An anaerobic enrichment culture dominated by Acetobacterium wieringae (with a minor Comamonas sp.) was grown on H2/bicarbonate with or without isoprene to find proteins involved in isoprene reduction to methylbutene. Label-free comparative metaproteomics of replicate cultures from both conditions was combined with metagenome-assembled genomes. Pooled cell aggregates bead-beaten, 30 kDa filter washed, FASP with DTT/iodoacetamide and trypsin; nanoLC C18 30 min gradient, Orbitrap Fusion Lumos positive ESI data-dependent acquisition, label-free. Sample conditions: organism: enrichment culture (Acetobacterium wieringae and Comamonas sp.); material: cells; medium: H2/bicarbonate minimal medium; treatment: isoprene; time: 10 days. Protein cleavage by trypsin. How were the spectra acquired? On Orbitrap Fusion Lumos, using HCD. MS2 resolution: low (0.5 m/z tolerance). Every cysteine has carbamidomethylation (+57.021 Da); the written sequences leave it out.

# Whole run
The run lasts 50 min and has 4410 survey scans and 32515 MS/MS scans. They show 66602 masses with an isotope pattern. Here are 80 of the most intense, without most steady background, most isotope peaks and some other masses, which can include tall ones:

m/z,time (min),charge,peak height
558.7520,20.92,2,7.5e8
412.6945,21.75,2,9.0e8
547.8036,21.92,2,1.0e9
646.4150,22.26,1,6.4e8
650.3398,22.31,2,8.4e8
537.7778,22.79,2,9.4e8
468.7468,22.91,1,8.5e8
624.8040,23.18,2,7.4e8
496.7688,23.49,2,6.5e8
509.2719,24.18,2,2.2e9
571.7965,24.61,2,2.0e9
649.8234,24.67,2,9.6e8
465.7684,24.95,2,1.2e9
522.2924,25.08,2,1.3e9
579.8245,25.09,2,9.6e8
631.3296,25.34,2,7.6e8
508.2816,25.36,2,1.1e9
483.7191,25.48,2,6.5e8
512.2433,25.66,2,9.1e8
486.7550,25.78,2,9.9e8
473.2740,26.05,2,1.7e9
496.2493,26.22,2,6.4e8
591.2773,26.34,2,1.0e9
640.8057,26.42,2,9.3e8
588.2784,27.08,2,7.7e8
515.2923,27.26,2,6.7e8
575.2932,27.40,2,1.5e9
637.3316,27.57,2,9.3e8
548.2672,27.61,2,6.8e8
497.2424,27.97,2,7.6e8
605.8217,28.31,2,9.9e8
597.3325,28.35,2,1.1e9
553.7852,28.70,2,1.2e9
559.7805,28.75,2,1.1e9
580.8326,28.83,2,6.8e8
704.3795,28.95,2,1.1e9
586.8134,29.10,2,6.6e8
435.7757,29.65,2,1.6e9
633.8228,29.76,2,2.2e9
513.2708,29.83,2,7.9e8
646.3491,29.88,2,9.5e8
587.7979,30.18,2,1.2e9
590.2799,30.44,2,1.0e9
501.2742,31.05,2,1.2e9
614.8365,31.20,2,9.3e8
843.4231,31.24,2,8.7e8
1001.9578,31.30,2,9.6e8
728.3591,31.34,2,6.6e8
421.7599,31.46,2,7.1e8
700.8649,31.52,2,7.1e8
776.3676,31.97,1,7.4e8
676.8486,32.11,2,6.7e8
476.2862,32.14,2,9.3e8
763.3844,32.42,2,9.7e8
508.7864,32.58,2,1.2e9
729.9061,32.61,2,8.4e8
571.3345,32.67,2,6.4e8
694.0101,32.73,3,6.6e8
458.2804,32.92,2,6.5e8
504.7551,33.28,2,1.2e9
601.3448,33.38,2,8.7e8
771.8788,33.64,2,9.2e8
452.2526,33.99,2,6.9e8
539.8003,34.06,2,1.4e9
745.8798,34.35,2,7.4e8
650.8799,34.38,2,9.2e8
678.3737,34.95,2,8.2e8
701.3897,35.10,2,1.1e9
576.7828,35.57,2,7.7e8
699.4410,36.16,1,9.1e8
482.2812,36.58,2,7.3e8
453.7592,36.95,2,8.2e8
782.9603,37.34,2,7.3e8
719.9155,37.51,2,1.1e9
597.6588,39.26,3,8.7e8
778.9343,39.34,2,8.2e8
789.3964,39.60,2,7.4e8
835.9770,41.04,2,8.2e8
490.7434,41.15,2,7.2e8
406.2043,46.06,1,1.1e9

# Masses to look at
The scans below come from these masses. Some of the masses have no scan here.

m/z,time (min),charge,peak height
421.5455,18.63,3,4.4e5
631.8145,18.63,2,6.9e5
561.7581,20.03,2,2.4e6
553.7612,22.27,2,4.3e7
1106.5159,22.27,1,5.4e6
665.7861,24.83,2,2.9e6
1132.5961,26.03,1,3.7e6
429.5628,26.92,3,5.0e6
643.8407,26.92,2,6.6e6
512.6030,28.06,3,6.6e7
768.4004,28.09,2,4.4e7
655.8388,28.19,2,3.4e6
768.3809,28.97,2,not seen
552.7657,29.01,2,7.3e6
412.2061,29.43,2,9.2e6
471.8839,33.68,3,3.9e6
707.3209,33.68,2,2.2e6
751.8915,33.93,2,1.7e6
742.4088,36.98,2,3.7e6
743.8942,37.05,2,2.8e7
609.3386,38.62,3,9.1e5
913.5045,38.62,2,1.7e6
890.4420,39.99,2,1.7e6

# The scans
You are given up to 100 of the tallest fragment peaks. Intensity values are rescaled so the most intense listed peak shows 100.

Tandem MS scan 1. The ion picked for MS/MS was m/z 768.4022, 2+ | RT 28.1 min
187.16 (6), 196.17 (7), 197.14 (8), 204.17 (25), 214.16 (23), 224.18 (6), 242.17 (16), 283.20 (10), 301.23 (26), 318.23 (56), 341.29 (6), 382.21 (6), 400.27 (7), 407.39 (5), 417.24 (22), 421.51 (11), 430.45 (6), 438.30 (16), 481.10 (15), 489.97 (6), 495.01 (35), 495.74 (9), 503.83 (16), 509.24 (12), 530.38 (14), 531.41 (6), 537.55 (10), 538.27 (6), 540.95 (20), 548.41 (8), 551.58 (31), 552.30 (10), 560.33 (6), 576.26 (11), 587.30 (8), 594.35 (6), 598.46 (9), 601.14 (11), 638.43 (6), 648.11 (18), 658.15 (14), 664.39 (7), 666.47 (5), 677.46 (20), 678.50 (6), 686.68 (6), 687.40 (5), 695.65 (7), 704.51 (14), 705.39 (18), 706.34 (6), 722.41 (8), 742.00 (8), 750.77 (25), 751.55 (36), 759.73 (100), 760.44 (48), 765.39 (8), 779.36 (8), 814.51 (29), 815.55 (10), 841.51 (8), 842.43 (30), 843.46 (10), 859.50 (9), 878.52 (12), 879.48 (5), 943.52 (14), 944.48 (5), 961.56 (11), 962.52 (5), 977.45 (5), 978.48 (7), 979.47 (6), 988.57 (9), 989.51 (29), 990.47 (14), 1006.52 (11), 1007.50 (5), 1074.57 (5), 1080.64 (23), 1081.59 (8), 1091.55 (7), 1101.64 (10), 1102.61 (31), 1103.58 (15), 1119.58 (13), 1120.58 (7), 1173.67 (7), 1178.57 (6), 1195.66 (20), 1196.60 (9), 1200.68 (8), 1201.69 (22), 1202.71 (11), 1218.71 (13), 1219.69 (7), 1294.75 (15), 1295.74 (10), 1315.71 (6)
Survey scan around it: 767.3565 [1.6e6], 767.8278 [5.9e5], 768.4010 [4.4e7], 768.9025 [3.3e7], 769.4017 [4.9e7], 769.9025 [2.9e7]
Best candidate: QLVDHEHFLVNGK
Chance of being right: 0.99
Explained peaks:
| m/z | ion |
|---|---|
| 204.17 | y2 |
| 318.23 | y3 |
| 417.24 | y4 |
| 530.38 | y5 |
| 677.46 | y6 |
| 814.51 | y7 |
| 943.52 | y8 |
| 1080.64 | y9 |
| 540.95 | y9++ |
| 1195.66 | y10 |
| 598.46 | y10++ |
| 1294.75 | y11 |
| 648.11 | y11++ |
| 242.17 | b2 |
| 341.29 | b3 |
| 722.41 | b6 |
| 859.50 | b7 |
| 1006.52 | b8 |
| 503.83 | b8++ |
| 1119.58 | b9 |
| 1218.71 | b10 |
| 187.16 | y2-NH3 |
| 301.23 | y3-NH3 |
| 400.27 | y4-NH3 |
| 1178.57 | y10-NH3 |
| 224.18 | b2-H2O |
| 438.30 | b4-H2O |
| 576.26 | b5-NH3 |
| 705.39 | b6-NH3 |
| 841.51 | b7-H2O |
| 842.43 | b7-NH3 |
| 988.57 | b8-H2O |
| 989.51 | b8-NH3 |
| 1101.64 | b9-H2O |
| 1102.61 | b9-NH3 |
| 1200.68 | b10-H2O |
| 1201.69 | b10-NH3 |
| 1315.71 | b11-NH3 |
| 214.16 | a2 |
| 978.48 | a8 |
| 704.51 | y12++ or b6-H2O |
| 759.73 | precursor-H2O++ |
| 531.41 | y5 isotope |
| 678.50 | y6 isotope |
| 706.34 | b6-NH3 isotope |
| 815.55 | y7 isotope |
| 843.46 | b7-NH3 isotope |
| 944.48 | y8 isotope |
| 990.47 | b8-NH3 isotope |
| 1007.50 | b8 isotope |
| 1081.59 | y9 isotope |
| 1103.58 | b9-NH3 isotope |
| 1120.58 | b9 isotope |
| 1196.60 | y10 isotope |
| 1202.71 | b10-NH3 isotope |
| 1219.69 | b10 isotope |
| 1295.74 | y11 isotope |

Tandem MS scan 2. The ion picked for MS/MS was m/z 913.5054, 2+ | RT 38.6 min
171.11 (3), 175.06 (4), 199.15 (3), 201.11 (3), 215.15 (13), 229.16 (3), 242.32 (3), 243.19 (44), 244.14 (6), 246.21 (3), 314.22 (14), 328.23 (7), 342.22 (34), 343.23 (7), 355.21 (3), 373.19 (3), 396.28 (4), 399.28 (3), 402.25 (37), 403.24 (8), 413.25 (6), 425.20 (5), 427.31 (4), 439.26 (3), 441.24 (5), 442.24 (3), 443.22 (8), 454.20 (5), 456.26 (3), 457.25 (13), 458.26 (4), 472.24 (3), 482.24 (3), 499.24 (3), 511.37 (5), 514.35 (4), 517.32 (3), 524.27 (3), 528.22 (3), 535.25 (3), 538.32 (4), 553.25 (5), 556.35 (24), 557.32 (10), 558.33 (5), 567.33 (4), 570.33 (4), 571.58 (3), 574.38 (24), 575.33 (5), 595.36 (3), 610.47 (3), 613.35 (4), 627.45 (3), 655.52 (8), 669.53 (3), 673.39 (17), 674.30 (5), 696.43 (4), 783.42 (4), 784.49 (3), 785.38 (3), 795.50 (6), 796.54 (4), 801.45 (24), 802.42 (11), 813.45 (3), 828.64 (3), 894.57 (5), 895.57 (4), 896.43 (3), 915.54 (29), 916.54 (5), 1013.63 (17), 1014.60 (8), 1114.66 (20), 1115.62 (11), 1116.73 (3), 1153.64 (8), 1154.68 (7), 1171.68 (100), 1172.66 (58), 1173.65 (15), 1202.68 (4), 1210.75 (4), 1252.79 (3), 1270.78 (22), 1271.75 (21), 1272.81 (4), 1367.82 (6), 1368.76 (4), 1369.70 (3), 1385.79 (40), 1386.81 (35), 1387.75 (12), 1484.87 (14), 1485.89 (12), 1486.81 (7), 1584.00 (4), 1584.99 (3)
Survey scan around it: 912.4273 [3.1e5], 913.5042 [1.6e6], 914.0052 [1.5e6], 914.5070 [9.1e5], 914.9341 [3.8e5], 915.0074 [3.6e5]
Best candidate: LEVVDVGTVIQVGDGVAR
Chance of being right: 0.99
Explained peaks:
| m/z | ion |
|---|---|
| 175.06 | y1 |
| 246.21 | y2 |
| 402.25 | y4 |
| 517.32 | y5 |
| 574.38 | y6 |
| 673.39 | y7 |
| 801.45 | y8 |
| 1013.63 | y10 |
| 1114.66 | y11 |
| 1171.68 | y12 |
| 1270.78 | y13 |
| 1385.79 | y14 |
| 1484.87 | y15 |
| 1584.00 | y16 |
| 243.19 | b2 |
| 342.22 | b3 |
| 441.24 | b4 |
| 556.35 | b5 |
| 813.45 | b8 |
| 229.16 | y2-NH3 |
| 328.23 | y3-NH3 |
| 783.42 | y8-H2O |
| 1367.82 | y14-H2O |
| 538.32 | b5-H2O |
| 795.50 | b8-H2O |
| 894.57 | b9-H2O |
| 215.15 | a2 |
| 314.22 | a3 |
| 413.25 | a4 |
| 627.45 | a6 |
| 403.24 | y4 isotope |
| 575.33 | y6 isotope |
| 674.30 | y7 isotope |
| 796.54 | b8-H2O isotope |
| 802.42 | y8 isotope |
| 1014.60 | y10 isotope |
| 1115.62 | y11 isotope |
| 1172.66 | y12 isotope |
| 1271.75 | y13 isotope |
| 1386.81 | y14 isotope |
| 1485.89 | y15 isotope |
| 1584.99 | y16 isotope |

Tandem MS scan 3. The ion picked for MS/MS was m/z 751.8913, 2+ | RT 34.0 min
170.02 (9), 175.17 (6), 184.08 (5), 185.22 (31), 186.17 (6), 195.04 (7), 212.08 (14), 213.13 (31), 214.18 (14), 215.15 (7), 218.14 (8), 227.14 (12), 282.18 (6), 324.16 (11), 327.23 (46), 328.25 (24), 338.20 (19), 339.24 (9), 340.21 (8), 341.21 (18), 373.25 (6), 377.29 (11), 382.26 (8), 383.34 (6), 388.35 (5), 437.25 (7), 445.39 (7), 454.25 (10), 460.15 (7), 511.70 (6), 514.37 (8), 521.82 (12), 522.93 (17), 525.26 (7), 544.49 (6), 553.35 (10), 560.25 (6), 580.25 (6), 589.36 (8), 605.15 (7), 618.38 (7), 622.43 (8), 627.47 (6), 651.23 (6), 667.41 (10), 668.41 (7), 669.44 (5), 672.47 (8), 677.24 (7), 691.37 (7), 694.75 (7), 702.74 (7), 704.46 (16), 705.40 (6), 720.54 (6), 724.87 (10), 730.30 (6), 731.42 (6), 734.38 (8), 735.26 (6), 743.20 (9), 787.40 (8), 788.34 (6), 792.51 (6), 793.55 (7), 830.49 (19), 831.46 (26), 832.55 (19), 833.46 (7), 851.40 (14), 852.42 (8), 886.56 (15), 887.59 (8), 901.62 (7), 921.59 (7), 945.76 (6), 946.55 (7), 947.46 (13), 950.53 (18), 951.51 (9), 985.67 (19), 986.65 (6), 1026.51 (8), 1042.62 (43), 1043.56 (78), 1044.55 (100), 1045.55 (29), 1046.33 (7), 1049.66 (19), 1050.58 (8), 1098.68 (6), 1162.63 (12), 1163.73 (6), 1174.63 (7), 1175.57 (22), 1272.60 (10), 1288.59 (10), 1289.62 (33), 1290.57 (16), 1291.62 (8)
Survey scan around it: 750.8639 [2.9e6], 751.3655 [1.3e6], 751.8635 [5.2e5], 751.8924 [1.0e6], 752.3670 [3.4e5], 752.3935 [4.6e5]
Best candidate: NPEIVVM[+15.9949]DTDIIK
Chance of being right: 0.90
Explained peaks:
| m/z | ion |
|---|---|
| 373.25 | y3 |
| 589.36 | y5 |
| 704.46 | y6 |
| 851.40 | y7 |
| 950.53 | y8 |
| 1049.66 | y9 |
| 1162.63 | y10 |
| 212.08 | b2 |
| 341.21 | b3 |
| 454.25 | b4 |
| 553.35 | b5 |
| 195.04 | b2-NH3 |
| 324.16 | b3-NH3 |
| 437.25 | b4-NH3 |
| 184.08 | a2 |
| 743.20 | precursor-H2O++ |
| 705.40 | y6 isotope |
| 852.42 | y7 isotope |
| 951.51 | y8 isotope |
| 1050.58 | y9 isotope |
| 1163.73 | y10 isotope |

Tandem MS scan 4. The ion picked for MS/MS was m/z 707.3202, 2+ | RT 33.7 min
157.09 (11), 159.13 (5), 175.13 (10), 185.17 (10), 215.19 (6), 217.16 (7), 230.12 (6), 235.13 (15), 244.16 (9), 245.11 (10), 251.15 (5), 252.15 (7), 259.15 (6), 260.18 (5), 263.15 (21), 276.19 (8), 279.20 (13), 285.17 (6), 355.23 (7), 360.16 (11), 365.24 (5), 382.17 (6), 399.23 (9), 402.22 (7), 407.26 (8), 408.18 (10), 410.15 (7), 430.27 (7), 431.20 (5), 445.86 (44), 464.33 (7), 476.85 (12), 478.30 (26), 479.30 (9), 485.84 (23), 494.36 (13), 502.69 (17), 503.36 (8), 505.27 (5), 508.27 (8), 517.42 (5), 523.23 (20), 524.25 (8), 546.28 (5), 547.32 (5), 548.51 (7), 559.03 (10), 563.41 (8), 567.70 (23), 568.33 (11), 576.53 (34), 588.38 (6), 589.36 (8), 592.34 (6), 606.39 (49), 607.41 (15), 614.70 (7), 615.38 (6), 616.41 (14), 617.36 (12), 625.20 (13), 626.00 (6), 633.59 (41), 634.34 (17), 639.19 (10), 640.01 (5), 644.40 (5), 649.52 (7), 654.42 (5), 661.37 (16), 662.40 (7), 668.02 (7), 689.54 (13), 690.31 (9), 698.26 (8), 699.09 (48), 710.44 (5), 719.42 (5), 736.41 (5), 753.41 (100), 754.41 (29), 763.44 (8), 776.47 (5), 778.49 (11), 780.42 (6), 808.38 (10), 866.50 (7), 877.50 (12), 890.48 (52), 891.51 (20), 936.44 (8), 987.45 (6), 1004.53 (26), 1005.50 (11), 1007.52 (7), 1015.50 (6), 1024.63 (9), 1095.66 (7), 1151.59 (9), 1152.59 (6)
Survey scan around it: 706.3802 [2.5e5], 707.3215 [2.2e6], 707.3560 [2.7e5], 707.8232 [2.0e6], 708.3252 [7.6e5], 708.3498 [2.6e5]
Best candidate: FDFNHFQAMTR
Chance of being right: 0.99
Explained peaks:
| m/z | ion |
|---|---|
| 175.13 | y1 |
| 276.19 | y2 |
| 407.26 | y3 |
| 478.30 | y4 |
| 606.39 | y5 |
| 753.41 | y6 |
| 890.48 | y7 |
| 445.86 | y7++ |
| 1004.53 | y8 |
| 502.69 | y8++ |
| 1151.59 | y9 |
| 576.53 | y9++ |
| 633.59 | y10++ |
| 263.15 | b2 |
| 410.15 | b3 |
| 524.25 | b4 |
| 661.37 | b5 |
| 808.38 | b6 |
| 936.44 | b7 |
| 1007.52 | b8 |
| 157.09 | y1-H2O |
| 259.15 | y2-NH3 |
| 588.38 | y5-H2O |
| 589.36 | y5-NH3 |
| 736.41 | y6-NH3 |
| 987.45 | y8-NH3 |
| 245.11 | b2-H2O |
| 235.13 | a2 |
| 382.17 | a3 |
| 780.42 | a6 |
| 698.26 | precursor-H2O++ |
| 479.30 | y4 isotope |
| 607.41 | y5 isotope |
| 662.40 | b5 isotope |
| 754.41 | y6 isotope |
| 891.51 | y7 isotope |
| 1005.50 | y8 isotope |
| 1152.59 | y9 isotope |

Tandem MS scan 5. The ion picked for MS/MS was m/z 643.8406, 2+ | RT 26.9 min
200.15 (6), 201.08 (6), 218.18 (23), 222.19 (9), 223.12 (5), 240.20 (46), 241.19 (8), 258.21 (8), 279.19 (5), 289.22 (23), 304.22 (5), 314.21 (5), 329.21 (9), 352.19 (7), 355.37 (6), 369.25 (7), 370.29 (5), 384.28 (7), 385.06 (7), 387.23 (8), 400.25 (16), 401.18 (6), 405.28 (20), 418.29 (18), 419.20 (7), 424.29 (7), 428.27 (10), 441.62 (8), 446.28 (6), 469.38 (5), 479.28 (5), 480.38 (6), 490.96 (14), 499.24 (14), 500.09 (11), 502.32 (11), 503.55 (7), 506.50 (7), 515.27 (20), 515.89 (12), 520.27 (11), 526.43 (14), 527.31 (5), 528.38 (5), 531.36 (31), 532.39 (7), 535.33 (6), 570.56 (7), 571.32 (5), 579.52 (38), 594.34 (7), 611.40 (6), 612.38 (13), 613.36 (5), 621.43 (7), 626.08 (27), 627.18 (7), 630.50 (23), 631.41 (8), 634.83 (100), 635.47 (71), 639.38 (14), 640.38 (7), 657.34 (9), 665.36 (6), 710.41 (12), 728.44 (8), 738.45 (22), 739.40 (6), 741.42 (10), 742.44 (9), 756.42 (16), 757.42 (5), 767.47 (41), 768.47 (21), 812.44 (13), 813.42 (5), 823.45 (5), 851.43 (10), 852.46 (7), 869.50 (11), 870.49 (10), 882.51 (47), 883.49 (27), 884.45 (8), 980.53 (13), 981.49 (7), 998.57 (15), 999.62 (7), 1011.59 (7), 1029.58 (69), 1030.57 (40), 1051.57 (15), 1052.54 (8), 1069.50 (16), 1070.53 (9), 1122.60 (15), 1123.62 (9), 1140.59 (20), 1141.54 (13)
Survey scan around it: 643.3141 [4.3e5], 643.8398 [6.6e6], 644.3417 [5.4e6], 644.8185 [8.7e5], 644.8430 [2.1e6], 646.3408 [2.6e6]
Best candidate: EKFDHVLEAAK
Chance of being right: 0.99
Explained peaks:
| m/z | ion |
|---|---|
| 218.18 | y2 |
| 289.22 | y3 |
| 418.29 | y4 |
| 531.36 | y5 |
| 630.50 | y6 |
| 767.47 | y7 |
| 384.28 | y7++ |
| 882.51 | y8 |
| 1029.58 | y9 |
| 515.27 | y9++ |
| 579.52 | y10++ |
| 258.21 | b2 |
| 405.28 | b3 |
| 520.27 | b4 |
| 657.34 | b5 |
| 329.21 | b5++ |
| 756.42 | b6 |
| 869.50 | b7 |
| 998.57 | b8 |
| 1069.50 | b9 |
| 1140.59 | b10 |
| 200.15 | y2-H2O |
| 400.25 | y4-H2O |
| 612.38 | y6-H2O |
| 1011.59 | y9-H2O |
| 240.20 | b2-H2O |
| 387.23 | b3-H2O |
| 502.32 | b4-H2O |
| 639.38 | b5-H2O |
| 738.45 | b6-H2O |
| 851.43 | b7-H2O |
| 980.53 | b8-H2O |
| 1051.57 | b9-H2O |
| 1122.60 | b10-H2O |
| 728.44 | a6 |
| 634.83 | precursor-H2O++ |
| 532.39 | y5 isotope |
| 631.41 | y6 isotope |
| 757.42 | b6 isotope |
| 768.47 | y7 isotope |
| 883.49 | y8 isotope |
| 999.62 | b8 isotope |
| 1030.57 | y9 isotope |
| 1070.53 | b9 isotope |
| 1141.54 | b10 isotope |

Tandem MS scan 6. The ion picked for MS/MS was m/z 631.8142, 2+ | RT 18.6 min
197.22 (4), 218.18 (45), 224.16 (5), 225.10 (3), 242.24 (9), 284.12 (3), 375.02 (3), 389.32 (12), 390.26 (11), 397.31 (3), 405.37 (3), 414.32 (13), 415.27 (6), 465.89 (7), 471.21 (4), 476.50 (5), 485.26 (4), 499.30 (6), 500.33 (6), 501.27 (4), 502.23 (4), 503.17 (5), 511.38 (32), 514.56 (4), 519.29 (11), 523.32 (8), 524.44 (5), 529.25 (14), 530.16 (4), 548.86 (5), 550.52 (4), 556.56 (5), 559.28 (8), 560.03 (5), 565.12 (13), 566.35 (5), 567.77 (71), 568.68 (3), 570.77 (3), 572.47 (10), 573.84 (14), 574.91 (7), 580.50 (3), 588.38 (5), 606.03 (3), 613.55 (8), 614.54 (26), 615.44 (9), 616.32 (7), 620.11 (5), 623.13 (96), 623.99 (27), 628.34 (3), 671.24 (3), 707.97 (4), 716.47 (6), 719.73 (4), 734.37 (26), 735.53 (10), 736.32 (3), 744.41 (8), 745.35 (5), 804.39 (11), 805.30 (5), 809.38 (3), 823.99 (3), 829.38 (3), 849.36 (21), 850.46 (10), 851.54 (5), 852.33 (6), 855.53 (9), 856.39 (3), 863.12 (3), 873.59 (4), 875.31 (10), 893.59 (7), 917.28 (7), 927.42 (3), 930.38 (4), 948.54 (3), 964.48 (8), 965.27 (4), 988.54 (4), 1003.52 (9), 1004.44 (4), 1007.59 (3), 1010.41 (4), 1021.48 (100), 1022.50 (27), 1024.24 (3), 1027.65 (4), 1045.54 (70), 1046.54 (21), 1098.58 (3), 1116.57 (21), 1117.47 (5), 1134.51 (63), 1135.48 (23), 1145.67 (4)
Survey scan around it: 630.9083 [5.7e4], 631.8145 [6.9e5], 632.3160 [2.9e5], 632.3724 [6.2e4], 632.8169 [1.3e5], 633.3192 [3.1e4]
Best candidate: KLGDDSKEGDAK
Chance of being right: 0.99
Explained peaks:
| m/z | ion |
|---|---|
| 218.18 | y2 |
| 390.26 | y4 |
| 519.29 | y5 |
| 734.37 | y7 |
| 849.36 | y8 |
| 964.48 | y9 |
| 1021.48 | y10 |
| 1134.51 | y11 |
| 567.77 | y11++ |
| 242.24 | b2 |
| 414.32 | b4 |
| 529.25 | b5 |
| 744.41 | b7 |
| 873.59 | b8 |
| 1045.54 | b10 |
| 523.32 | b10++ |
| 1116.57 | b11 |
| 1003.52 | y10-H2O |
| 224.16 | b2-H2O |
| 397.31 | b4-NH3 |
| 855.53 | b8-H2O |
| 1098.58 | b11-H2O |
| 588.38 | a6 |
| 511.38 | y10++ or b5-H2O |
| 623.13 | precursor-H2O++ |
| 530.16 | b5 isotope |
| 735.53 | y7 isotope |
| 850.46 | y8 isotope |
| 1022.50 | y10 isotope |
| 1046.54 | b10 isotope |
| 1135.48 | y11 isotope |

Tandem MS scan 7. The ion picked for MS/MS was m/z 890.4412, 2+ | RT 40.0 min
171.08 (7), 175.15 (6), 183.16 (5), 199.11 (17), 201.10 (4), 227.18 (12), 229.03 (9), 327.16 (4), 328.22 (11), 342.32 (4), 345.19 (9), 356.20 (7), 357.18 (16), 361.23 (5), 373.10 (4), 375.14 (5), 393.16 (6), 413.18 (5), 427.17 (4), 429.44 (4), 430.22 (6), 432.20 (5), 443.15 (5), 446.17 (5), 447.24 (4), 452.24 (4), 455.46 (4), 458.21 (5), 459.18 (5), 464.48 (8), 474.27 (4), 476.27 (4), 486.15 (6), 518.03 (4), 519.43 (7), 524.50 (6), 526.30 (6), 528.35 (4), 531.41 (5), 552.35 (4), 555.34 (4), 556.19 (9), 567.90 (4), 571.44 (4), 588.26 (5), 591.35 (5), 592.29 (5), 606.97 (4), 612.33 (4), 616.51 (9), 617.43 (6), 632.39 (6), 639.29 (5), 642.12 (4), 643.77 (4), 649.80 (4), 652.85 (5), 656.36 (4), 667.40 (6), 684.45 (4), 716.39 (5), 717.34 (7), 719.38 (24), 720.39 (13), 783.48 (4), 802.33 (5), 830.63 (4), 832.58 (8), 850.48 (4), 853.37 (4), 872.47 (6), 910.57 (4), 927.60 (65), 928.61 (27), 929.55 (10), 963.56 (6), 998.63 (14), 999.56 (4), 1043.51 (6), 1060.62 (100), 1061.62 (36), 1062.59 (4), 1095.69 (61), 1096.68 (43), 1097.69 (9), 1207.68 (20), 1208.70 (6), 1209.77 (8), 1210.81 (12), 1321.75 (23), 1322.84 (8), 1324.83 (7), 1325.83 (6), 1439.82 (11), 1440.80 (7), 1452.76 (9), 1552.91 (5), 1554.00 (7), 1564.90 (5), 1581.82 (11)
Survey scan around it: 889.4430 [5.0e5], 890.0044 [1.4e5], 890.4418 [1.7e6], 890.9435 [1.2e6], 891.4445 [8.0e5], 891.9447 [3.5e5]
Best candidate: VVEMNFPMISLSQER
Chance of being right: 0.99
Explained peaks:
| m/z | ion |
|---|---|
| 175.15 | y1 |
| 432.20 | y3 |
| 519.43 | y4 |
| 632.39 | y5 |
| 719.38 | y6 |
| 832.58 | y7 |
| 963.56 | y8 |
| 1060.62 | y9 |
| 1207.68 | y10 |
| 1321.75 | y11 |
| 1452.76 | y12 |
| 1581.82 | y13 |
| 199.11 | b2 |
| 328.22 | b3 |
| 720.39 | b6 |
| 555.34 | b5-H2O |
| 556.19 | b5-NH3 |
| 1208.70 | y10 isotope |
| 1322.84 | y11 isotope |

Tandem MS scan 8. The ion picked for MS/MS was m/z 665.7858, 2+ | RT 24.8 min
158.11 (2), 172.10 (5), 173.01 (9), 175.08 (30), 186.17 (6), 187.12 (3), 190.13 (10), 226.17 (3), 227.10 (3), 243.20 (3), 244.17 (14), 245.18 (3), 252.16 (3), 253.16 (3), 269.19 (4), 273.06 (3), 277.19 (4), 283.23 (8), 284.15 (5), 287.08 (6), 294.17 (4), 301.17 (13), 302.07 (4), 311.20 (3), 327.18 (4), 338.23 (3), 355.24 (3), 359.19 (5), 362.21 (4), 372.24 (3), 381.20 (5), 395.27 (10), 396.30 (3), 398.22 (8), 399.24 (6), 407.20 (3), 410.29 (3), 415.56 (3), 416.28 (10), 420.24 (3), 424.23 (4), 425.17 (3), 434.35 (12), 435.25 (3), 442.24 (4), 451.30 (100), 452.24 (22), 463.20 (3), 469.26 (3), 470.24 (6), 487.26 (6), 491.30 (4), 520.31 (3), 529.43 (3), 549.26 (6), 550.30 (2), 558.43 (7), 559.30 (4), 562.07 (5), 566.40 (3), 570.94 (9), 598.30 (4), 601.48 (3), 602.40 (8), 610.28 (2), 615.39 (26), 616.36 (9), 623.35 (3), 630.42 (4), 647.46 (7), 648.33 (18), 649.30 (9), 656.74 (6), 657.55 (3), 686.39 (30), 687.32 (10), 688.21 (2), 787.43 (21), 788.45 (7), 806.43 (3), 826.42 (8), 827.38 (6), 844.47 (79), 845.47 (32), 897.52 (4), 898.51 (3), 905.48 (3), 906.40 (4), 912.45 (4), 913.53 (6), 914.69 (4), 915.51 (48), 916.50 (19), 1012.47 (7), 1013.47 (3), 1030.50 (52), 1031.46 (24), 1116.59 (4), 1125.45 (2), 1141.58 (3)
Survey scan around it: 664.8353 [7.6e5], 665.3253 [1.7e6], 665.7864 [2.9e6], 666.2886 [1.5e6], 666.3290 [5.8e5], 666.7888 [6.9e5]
Best candidate: N[+0.9840]GQDAGTAGYGYR
Chance of being right: 0.90
Could also be: NGQ[+0.9840]DAGTAGYGYR - 0.05
Explained peaks (best match):
| m/z | ion |
|---|---|
| 175.08 | y1 |
| 338.23 | y2 |
| 395.27 | y3 |
| 558.43 | y4 |
| 615.39 | y5 |
| 686.39 | y6 |
| 787.43 | y7 |
| 844.47 | y8 |
| 915.51 | y9 |
| 1030.50 | y10 |
| 173.01 | b2 |
| 301.17 | b3 |
| 416.28 | b4 |
| 487.26 | b5 |
| 158.11 | y1-NH3 |
| 598.30 | y5-NH3 |
| 826.42 | y8-H2O |
| 897.52 | y9-H2O |
| 1012.47 | y10-H2O |
| 1141.58 | y11-NH3 |
| 570.94 | y11-H2O++ |
| 283.23 | b3-H2O |
| 398.22 | b4-H2O |
| 469.26 | b5-H2O |
| 470.24 | b5-NH3 |
| 396.30 | y3 isotope |
| 616.36 | y5 isotope |
| 687.32 | y6 isotope |
| 788.45 | y7 isotope |
| 845.47 | y8 isotope |
| 916.50 | y9 isotope |
| 1031.46 | y10 isotope |

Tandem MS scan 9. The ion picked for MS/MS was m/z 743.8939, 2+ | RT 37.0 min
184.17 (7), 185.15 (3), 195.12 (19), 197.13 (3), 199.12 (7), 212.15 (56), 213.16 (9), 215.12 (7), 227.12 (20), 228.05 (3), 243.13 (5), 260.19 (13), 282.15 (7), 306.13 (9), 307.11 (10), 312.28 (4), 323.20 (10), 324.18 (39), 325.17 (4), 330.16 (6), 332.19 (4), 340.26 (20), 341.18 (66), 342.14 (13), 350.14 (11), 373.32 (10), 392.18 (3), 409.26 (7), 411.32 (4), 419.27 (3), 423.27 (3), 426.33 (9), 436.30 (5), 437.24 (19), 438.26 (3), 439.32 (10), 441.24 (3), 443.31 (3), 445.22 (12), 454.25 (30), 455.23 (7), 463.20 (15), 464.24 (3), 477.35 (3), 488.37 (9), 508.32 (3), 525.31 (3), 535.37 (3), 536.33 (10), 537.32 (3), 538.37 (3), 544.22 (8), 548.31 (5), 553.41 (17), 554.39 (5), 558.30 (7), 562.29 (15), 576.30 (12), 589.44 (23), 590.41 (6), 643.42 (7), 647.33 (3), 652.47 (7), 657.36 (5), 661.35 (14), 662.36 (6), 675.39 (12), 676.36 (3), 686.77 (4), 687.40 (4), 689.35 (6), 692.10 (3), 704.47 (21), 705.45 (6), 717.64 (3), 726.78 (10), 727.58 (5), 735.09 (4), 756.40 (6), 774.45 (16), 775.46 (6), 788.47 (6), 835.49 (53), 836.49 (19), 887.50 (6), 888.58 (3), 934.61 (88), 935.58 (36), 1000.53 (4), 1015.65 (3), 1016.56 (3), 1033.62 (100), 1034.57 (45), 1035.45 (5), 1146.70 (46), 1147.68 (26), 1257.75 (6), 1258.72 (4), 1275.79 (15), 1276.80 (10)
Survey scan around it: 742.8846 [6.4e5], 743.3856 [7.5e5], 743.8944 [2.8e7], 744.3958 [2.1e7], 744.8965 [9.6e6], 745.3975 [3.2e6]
Relative to scan 3, this peptide measures about 15.99 Da lighter. The peaks in common include scan 3's b2, b3, b4, b5, y3, y5 and y6. Moved by the same mass: that scan's y7 to 835.49, y8 to 934.61, y9 to 1033.62, y10 to 1146.70.
Best candidate: NPEIVVMDTDIIK
Chance of being right: 0.99
Explained peaks:
| m/z | ion |
|---|---|
| 260.19 | y2 |
| 373.32 | y3 |
| 488.37 | y4 |
| 589.44 | y5 |
| 704.47 | y6 |
| 835.49 | y7 |
| 934.61 | y8 |
| 1033.62 | y9 |
| 1146.70 | y10 |
| 1275.79 | y11 |
| 212.15 | b2 |
| 341.18 | b3 |
| 454.25 | b4 |
| 553.41 | b5 |
| 652.47 | b6 |
| 1015.65 | y9-H2O |
| 1257.75 | y11-H2O |
| 195.12 | b2-NH3 |
| 323.20 | b3-H2O |
| 324.18 | b3-NH3 |
| 436.30 | b4-H2O |
| 437.24 | b4-NH3 |
| 535.37 | b5-H2O |
| 536.33 | b5-NH3 |
| 184.17 | a2 |
| 426.33 | a4 |
| 525.31 | a5 |
| 438.26 | b4-NH3 isotope |
| 455.23 | b4 isotope |
| 537.32 | b5-NH3 isotope |
| 554.39 | b5 isotope |
| 590.41 | y5 isotope |
| 705.45 | y6 isotope |
| 836.49 | y7 isotope |
| 935.58 | y8 isotope |
| 1034.57 | y9 isotope |
| 1147.68 | y10 isotope |
| 1276.80 | y11 isotope |

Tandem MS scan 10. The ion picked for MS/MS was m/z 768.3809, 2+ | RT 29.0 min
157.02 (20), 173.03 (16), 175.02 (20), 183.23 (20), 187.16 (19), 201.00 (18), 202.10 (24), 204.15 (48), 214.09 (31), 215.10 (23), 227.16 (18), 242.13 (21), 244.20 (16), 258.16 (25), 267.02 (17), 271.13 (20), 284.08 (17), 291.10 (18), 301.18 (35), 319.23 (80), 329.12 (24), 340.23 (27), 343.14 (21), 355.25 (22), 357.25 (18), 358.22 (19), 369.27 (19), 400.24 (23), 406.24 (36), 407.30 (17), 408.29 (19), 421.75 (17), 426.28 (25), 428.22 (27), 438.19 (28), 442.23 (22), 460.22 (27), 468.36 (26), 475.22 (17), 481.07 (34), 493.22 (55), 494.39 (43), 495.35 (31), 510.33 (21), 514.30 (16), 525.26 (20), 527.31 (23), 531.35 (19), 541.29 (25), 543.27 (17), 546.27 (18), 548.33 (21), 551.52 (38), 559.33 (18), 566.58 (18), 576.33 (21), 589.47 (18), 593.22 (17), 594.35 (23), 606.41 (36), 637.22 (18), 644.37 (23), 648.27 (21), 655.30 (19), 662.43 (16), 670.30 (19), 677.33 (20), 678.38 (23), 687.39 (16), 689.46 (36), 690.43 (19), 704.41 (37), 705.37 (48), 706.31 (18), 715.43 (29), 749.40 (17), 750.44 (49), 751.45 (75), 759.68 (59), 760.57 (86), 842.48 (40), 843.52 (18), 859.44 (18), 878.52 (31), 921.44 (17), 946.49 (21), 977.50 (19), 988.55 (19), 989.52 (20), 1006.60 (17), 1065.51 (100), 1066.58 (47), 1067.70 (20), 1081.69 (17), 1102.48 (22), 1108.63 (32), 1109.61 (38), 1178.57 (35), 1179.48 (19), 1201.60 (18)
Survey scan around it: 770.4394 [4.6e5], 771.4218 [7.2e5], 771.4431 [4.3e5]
Best candidate: GVNSLGSTDVISN[+0.9840]GSK
Chance of being right: 0.98
Explained peaks:
| m/z | ion |
|---|---|
| 291.10 | y3 |
| 406.24 | y4 |
| 493.22 | y5 |
| 606.41 | y6 |
| 705.37 | y7 |
| 921.44 | y9 |
| 1065.51 | y11 |
| 1178.57 | y12 |
| 157.02 | b2 |
| 271.13 | b3 |
| 358.22 | b4 |
| 475.22 | y5-H2O |
| 687.39 | y7-H2O |
| 340.23 | b4-H2O |
| 510.33 | b6-H2O |
| 759.68 | precursor-H2O++ |
| 706.31 | y7 isotope |
| 1066.58 | y11 isotope |
| 1179.48 | y12 isotope |

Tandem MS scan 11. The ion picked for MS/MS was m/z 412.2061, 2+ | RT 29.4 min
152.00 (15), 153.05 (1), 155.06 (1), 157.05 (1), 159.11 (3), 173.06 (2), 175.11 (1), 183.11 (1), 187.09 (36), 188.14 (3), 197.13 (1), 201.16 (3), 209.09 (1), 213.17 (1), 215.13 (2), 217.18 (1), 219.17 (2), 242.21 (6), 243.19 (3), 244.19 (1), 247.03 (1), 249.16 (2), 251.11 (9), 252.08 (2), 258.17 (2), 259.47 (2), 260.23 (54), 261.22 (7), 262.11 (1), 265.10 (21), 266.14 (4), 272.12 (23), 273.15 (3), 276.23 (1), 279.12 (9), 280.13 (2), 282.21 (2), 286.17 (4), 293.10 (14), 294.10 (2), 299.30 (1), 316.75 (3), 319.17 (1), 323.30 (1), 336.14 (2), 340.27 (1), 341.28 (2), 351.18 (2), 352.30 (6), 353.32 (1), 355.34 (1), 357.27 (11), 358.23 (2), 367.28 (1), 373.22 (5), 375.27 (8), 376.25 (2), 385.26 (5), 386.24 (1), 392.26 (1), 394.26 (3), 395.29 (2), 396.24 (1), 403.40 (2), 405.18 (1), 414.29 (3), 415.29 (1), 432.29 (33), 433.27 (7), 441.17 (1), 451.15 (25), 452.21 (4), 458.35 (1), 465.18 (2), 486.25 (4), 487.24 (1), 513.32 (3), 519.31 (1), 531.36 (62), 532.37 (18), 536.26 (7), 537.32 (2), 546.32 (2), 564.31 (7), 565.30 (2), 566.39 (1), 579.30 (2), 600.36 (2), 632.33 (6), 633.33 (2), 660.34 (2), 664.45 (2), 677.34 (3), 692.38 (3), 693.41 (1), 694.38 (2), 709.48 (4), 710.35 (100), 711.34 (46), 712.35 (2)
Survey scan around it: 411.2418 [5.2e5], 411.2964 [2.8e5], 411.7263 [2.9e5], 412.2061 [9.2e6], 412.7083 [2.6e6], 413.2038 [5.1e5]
Best candidate: no peptide assigned

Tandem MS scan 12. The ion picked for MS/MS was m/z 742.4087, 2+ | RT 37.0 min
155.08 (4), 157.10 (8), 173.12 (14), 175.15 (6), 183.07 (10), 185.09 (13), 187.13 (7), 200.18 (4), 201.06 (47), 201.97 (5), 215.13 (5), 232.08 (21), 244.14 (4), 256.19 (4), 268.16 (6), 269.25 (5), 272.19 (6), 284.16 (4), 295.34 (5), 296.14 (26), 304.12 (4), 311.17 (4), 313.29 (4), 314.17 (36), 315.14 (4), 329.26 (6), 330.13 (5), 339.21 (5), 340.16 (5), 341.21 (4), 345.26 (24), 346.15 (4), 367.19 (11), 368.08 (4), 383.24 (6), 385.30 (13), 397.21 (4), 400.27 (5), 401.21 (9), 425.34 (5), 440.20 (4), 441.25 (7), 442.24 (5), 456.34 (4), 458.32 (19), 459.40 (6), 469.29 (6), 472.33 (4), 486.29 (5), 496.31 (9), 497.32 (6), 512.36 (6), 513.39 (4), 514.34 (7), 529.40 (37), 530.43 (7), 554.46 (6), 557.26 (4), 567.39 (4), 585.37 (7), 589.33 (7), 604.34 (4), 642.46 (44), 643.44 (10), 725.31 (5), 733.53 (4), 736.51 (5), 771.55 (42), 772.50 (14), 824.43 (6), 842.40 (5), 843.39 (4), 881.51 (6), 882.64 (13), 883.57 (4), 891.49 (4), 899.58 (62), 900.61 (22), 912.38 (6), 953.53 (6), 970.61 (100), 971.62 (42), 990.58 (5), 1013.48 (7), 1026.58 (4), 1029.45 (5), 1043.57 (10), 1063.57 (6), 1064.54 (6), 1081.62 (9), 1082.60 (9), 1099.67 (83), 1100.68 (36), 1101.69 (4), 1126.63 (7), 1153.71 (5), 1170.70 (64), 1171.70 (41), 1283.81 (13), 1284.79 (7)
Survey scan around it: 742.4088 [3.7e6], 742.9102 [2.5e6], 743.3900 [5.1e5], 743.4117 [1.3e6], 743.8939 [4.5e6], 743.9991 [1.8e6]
Best candidate: EALAEAQEIALLGR
Chance of being right: 0.99
Explained peaks:
| m/z | ion |
|---|---|
| 175.15 | y1 |
| 232.08 | y2 |
| 345.26 | y3 |
| 458.32 | y4 |
| 529.40 | y5 |
| 642.46 | y6 |
| 771.55 | y7 |
| 899.58 | y8 |
| 970.61 | y9 |
| 1099.67 | y10 |
| 1170.70 | y11 |
| 1283.81 | y12 |
| 201.06 | b2 |
| 314.17 | b3 |
| 385.30 | b4 |
| 514.34 | b5 |
| 585.37 | b6 |
| 842.40 | b8 |
| 1026.58 | b10 |
| 157.10 | y1-H2O |
| 215.13 | y2-NH3 |
| 512.36 | y5-NH3 |
| 881.51 | y8-H2O |
| 882.64 | y8-NH3 |
| 1081.62 | y10-H2O |
| 1153.71 | y11-NH3 |
| 183.07 | b2-H2O |
| 296.14 | b3-H2O |
| 367.19 | b4-H2O |
| 496.31 | b5-H2O |
| 567.39 | b6-H2O |
| 824.43 | b8-H2O |
| 173.12 | a2 |
| 486.29 | a5 |
| 557.26 | a6 |
| 368.08 | b4-H2O isotope |
| 459.40 | y4 isotope |
| 530.43 | y5 isotope |
| 643.44 | y6 isotope |
| 772.50 | y7 isotope |
| 883.57 | y8-NH3 isotope |
| 900.61 | y8 isotope |
| 971.62 | y9 isotope |
| 1100.68 | y10 isotope |
| 1171.70 | y11 isotope |
| 1284.79 | y12 isotope |

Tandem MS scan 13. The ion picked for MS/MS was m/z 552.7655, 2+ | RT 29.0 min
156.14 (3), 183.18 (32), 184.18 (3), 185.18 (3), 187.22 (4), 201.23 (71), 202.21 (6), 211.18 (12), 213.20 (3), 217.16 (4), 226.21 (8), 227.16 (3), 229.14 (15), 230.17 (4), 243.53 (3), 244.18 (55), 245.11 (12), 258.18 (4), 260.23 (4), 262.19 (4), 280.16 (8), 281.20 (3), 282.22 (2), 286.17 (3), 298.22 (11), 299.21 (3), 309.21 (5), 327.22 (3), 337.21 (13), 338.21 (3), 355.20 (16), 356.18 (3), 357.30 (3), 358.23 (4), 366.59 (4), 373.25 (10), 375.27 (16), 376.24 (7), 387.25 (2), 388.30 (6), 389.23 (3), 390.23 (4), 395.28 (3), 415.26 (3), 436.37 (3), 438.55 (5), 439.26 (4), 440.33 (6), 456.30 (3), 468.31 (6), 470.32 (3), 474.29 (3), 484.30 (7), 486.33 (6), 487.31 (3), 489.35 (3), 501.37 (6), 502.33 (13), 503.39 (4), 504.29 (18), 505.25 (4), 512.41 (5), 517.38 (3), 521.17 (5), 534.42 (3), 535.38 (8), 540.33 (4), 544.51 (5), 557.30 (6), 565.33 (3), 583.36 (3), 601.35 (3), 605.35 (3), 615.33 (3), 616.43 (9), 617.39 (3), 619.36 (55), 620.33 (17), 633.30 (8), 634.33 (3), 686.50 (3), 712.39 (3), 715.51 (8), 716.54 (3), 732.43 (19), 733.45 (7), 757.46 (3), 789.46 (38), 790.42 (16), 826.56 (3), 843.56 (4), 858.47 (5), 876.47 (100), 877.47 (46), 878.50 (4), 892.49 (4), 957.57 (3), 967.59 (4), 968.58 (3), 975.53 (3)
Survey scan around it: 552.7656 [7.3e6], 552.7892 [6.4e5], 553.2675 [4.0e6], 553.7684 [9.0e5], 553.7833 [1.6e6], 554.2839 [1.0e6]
Best candidate: EVSGLDEMPK
Chance of being right: 0.99
Explained peaks:
| m/z | ion |
|---|---|
| 244.18 | y2 |
| 375.27 | y3 |
| 504.29 | y4 |
| 619.36 | y5 |
| 732.43 | y6 |
| 789.46 | y7 |
| 876.47 | y8 |
| 975.53 | y9 |
| 229.14 | b2 |
| 373.25 | b4 |
| 226.21 | y2-H2O |
| 858.47 | y8-H2O |
| 957.57 | y9-H2O |
| 211.18 | b2-H2O |
| 298.22 | b3-H2O |
| 355.20 | b4-H2O |
| 468.31 | b5-H2O |
| 583.36 | b6-H2O |
| 712.39 | b7-H2O |
| 201.23 | a2 |
| 356.18 | b4-H2O isotope |
| 505.25 | y4 isotope |
| 620.33 | y5 isotope |
| 733.45 | y6 isotope |
| 790.42 | y7 isotope |
| 877.47 | y8 isotope |

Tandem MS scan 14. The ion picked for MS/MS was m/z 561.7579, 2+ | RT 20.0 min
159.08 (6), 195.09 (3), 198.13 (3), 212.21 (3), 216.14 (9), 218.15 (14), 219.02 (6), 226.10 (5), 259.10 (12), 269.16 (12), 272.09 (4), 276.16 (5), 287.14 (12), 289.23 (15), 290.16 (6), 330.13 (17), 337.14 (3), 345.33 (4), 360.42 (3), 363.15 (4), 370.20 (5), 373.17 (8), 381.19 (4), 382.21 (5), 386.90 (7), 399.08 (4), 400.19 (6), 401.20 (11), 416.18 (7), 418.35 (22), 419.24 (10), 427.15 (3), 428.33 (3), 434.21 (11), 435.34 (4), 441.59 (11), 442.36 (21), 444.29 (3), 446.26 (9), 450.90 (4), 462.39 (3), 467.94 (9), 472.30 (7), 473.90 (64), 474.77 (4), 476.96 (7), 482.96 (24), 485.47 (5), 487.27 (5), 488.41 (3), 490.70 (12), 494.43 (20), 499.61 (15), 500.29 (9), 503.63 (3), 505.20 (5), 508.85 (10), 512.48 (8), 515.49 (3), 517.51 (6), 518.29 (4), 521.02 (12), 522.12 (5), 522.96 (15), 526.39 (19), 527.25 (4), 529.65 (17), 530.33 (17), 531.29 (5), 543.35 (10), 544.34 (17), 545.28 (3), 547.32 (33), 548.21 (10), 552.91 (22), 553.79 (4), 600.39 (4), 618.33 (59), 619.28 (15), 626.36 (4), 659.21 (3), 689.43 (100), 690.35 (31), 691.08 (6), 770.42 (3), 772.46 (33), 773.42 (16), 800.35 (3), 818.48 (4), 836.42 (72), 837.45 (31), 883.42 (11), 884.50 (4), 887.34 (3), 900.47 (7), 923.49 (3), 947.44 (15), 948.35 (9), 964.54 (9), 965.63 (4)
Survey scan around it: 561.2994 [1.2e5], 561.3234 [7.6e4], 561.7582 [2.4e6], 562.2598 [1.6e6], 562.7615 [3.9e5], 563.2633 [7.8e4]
Best candidate: ASQM[+15.9949]AAEEAAK
Chance of being right: 0.99
Explained peaks:
| m/z | ion |
|---|---|
| 218.15 | y2 |
| 289.23 | y3 |
| 418.35 | y4 |
| 547.32 | y5 |
| 618.33 | y6 |
| 689.43 | y7 |
| 836.42 | y8 |
| 964.54 | y9 |
| 482.96 | y9++ |
| 526.39 | y10++ |
| 159.08 | b2 |
| 287.14 | b3 |
| 434.21 | b4 |
| 505.20 | b5 |
| 401.20 | y4-NH3 |
| 530.33 | y5-NH3 |
| 600.39 | y6-H2O |
| 818.48 | y8-H2O |
| 947.44 | y9-NH3 |
| 473.90 | y9-H2O++ |
| 269.16 | b3-H2O |
| 416.18 | b4-H2O |
| 487.27 | b5-H2O |
| 887.34 | b9-H2O |
| 259.10 | a3 |
| 552.91 | precursor-H2O++ |
| 435.34 | b4 isotope |
| 531.29 | y5-NH3 isotope |
| 548.21 | y5 isotope |
| 619.28 | y6 isotope |
| 690.35 | y7 isotope |
| 837.45 | y8 isotope |
| 948.35 | y9-NH3 isotope |
| 965.63 | y9 isotope |

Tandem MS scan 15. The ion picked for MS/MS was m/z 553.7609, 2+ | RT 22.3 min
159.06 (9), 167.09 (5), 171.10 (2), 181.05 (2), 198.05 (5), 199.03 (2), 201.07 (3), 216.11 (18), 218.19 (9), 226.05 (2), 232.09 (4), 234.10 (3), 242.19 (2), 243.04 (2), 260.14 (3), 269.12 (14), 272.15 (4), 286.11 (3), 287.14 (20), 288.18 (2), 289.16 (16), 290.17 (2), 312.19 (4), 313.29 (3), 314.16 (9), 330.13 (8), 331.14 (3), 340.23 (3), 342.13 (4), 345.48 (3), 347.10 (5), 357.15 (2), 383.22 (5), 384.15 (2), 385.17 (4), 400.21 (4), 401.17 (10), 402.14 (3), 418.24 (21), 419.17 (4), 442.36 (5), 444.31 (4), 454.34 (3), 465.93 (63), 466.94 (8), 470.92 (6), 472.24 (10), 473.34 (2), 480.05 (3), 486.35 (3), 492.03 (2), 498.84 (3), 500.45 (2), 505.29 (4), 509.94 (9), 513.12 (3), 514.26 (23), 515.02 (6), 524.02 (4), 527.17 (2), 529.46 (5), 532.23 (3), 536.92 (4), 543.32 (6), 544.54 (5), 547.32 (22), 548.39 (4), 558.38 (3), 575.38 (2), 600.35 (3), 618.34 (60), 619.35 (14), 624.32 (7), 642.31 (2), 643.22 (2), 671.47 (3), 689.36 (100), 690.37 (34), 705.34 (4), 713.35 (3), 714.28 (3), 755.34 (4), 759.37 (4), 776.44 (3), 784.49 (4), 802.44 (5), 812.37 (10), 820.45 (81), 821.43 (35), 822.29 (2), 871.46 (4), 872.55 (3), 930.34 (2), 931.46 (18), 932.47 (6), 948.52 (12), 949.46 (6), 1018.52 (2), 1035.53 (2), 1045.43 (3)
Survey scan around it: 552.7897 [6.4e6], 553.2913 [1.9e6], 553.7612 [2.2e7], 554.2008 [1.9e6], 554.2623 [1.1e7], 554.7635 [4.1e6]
Against scan 14, this peptide measures about 15.99 Da lighter. Recurring here: scan 14's b2, b3, y2, y3, y5, y6 and y7. Moved by the same mass: scan 14's y8 to 820.45, y9 to 948.52.
Best candidate: ASQMAAEEAAK
Chance of being right: 0.99
Explained peaks:
| m/z | ion |
|---|---|
| 218.19 | y2 |
| 289.16 | y3 |
| 547.32 | y5 |
| 618.34 | y6 |
| 689.36 | y7 |
| 820.45 | y8 |
| 948.52 | y9 |
| 1035.53 | y10 |
| 159.06 | b2 |
| 287.14 | b3 |
| 272.15 | y3-NH3 |
| 600.35 | y6-H2O |
| 802.44 | y8-H2O |
| 931.46 | y9-NH3 |
| 465.93 | y9-H2O++ |
| 1018.52 | y10-NH3 |
| 269.12 | b3-H2O |
| 401.17 | b4-NH3 |
| 472.24 | b5-NH3 |
| 543.32 | b6-NH3 |
| 871.46 | b9-H2O |
| 418.24 | b4 or y4 |
| 402.14 | b4-NH3 isotope |
| 473.34 | b5-NH3 isotope |
| 548.39 | y5 isotope |
| 619.35 | y6 isotope |
| 690.37 | y7 isotope |
| 821.43 | y8 isotope |
| 949.46 | y9 isotope |

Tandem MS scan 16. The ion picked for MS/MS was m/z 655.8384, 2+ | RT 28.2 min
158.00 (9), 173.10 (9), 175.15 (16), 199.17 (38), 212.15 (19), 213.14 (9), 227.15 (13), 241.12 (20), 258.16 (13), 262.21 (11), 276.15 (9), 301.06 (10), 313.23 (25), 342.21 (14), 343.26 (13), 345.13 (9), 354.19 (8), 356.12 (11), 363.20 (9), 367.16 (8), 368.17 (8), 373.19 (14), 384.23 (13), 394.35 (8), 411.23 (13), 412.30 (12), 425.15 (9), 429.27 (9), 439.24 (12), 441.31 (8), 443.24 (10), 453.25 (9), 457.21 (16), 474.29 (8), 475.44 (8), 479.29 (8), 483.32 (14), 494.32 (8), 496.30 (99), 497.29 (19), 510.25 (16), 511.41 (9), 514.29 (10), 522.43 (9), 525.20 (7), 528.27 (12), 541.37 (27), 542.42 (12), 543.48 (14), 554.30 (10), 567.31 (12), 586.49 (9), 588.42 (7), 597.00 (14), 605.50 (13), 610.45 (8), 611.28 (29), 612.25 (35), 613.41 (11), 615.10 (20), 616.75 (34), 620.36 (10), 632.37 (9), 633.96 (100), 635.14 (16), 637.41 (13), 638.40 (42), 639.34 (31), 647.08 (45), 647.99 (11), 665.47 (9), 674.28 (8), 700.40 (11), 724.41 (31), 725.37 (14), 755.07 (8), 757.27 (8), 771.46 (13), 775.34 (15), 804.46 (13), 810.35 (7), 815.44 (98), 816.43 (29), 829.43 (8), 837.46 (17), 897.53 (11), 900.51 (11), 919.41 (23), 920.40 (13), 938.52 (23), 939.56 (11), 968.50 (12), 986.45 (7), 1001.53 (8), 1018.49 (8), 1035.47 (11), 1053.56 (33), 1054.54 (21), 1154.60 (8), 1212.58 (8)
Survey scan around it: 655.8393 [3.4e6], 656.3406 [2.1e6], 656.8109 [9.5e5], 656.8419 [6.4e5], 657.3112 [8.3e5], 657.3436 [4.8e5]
Best candidate: TRDTIIDYTGR
Chance of being right: 0.99
Explained peaks:
| m/z | ion |
|---|---|
| 175.15 | y1 |
| 496.30 | y4 |
| 611.28 | y5 |
| 724.41 | y6 |
| 837.46 | y7 |
| 938.52 | y8 |
| 1053.56 | y9 |
| 605.50 | y10++ |
| 258.16 | b2 |
| 373.19 | b3 |
| 474.29 | b4 |
| 700.40 | b6 |
| 815.44 | b7 |
| 479.29 | y4-NH3 |
| 241.12 | b2-NH3 |
| 356.12 | b3-NH3 |
| 457.21 | b4-NH3 |
| 345.13 | a3 |
| 647.08 | precursor-H2O++ |
| 497.29 | y4 isotope |
| 725.37 | y6 isotope |
| 816.43 | b7 isotope |
| 939.56 | y8 isotope |
| 1054.54 | y9 isotope |

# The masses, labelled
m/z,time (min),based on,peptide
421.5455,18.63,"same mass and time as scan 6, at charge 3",KLGDDSKEGDAK
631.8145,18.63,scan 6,KLGDDSKEGDAK
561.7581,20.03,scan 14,ASQM[+15.9949]AAEEAAK
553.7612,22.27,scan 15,ASQMAAEEAAK
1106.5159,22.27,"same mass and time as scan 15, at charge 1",ASQMAAEEAAK
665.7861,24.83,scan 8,N[+0.9840]GQDAGTAGYGYR (site uncertain)
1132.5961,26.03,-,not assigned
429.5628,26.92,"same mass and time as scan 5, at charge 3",EKFDHVLEAAK
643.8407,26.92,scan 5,EKFDHVLEAAK
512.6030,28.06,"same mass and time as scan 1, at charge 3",QLVDHEHFLVNGK
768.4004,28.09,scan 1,QLVDHEHFLVNGK
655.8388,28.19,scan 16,TRDTIIDYTGR
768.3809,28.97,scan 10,GVNSLGSTDVISN[+0.9840]GSK
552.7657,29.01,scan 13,EVSGLDEMPK
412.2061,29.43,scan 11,not assigned
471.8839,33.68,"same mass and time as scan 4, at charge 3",FDFNHFQAMTR
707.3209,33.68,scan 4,FDFNHFQAMTR
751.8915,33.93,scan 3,NPEIVVM[+15.9949]DTDIIK
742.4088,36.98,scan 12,EALAEAQEIALLGR
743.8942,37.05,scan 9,NPEIVVMDTDIIK
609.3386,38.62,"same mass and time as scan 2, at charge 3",LEVVDVGTVIQVGDGVAR
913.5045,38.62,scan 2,LEVVDVGTVIQVGDGVAR
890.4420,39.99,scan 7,VVEMNFPMISLSQER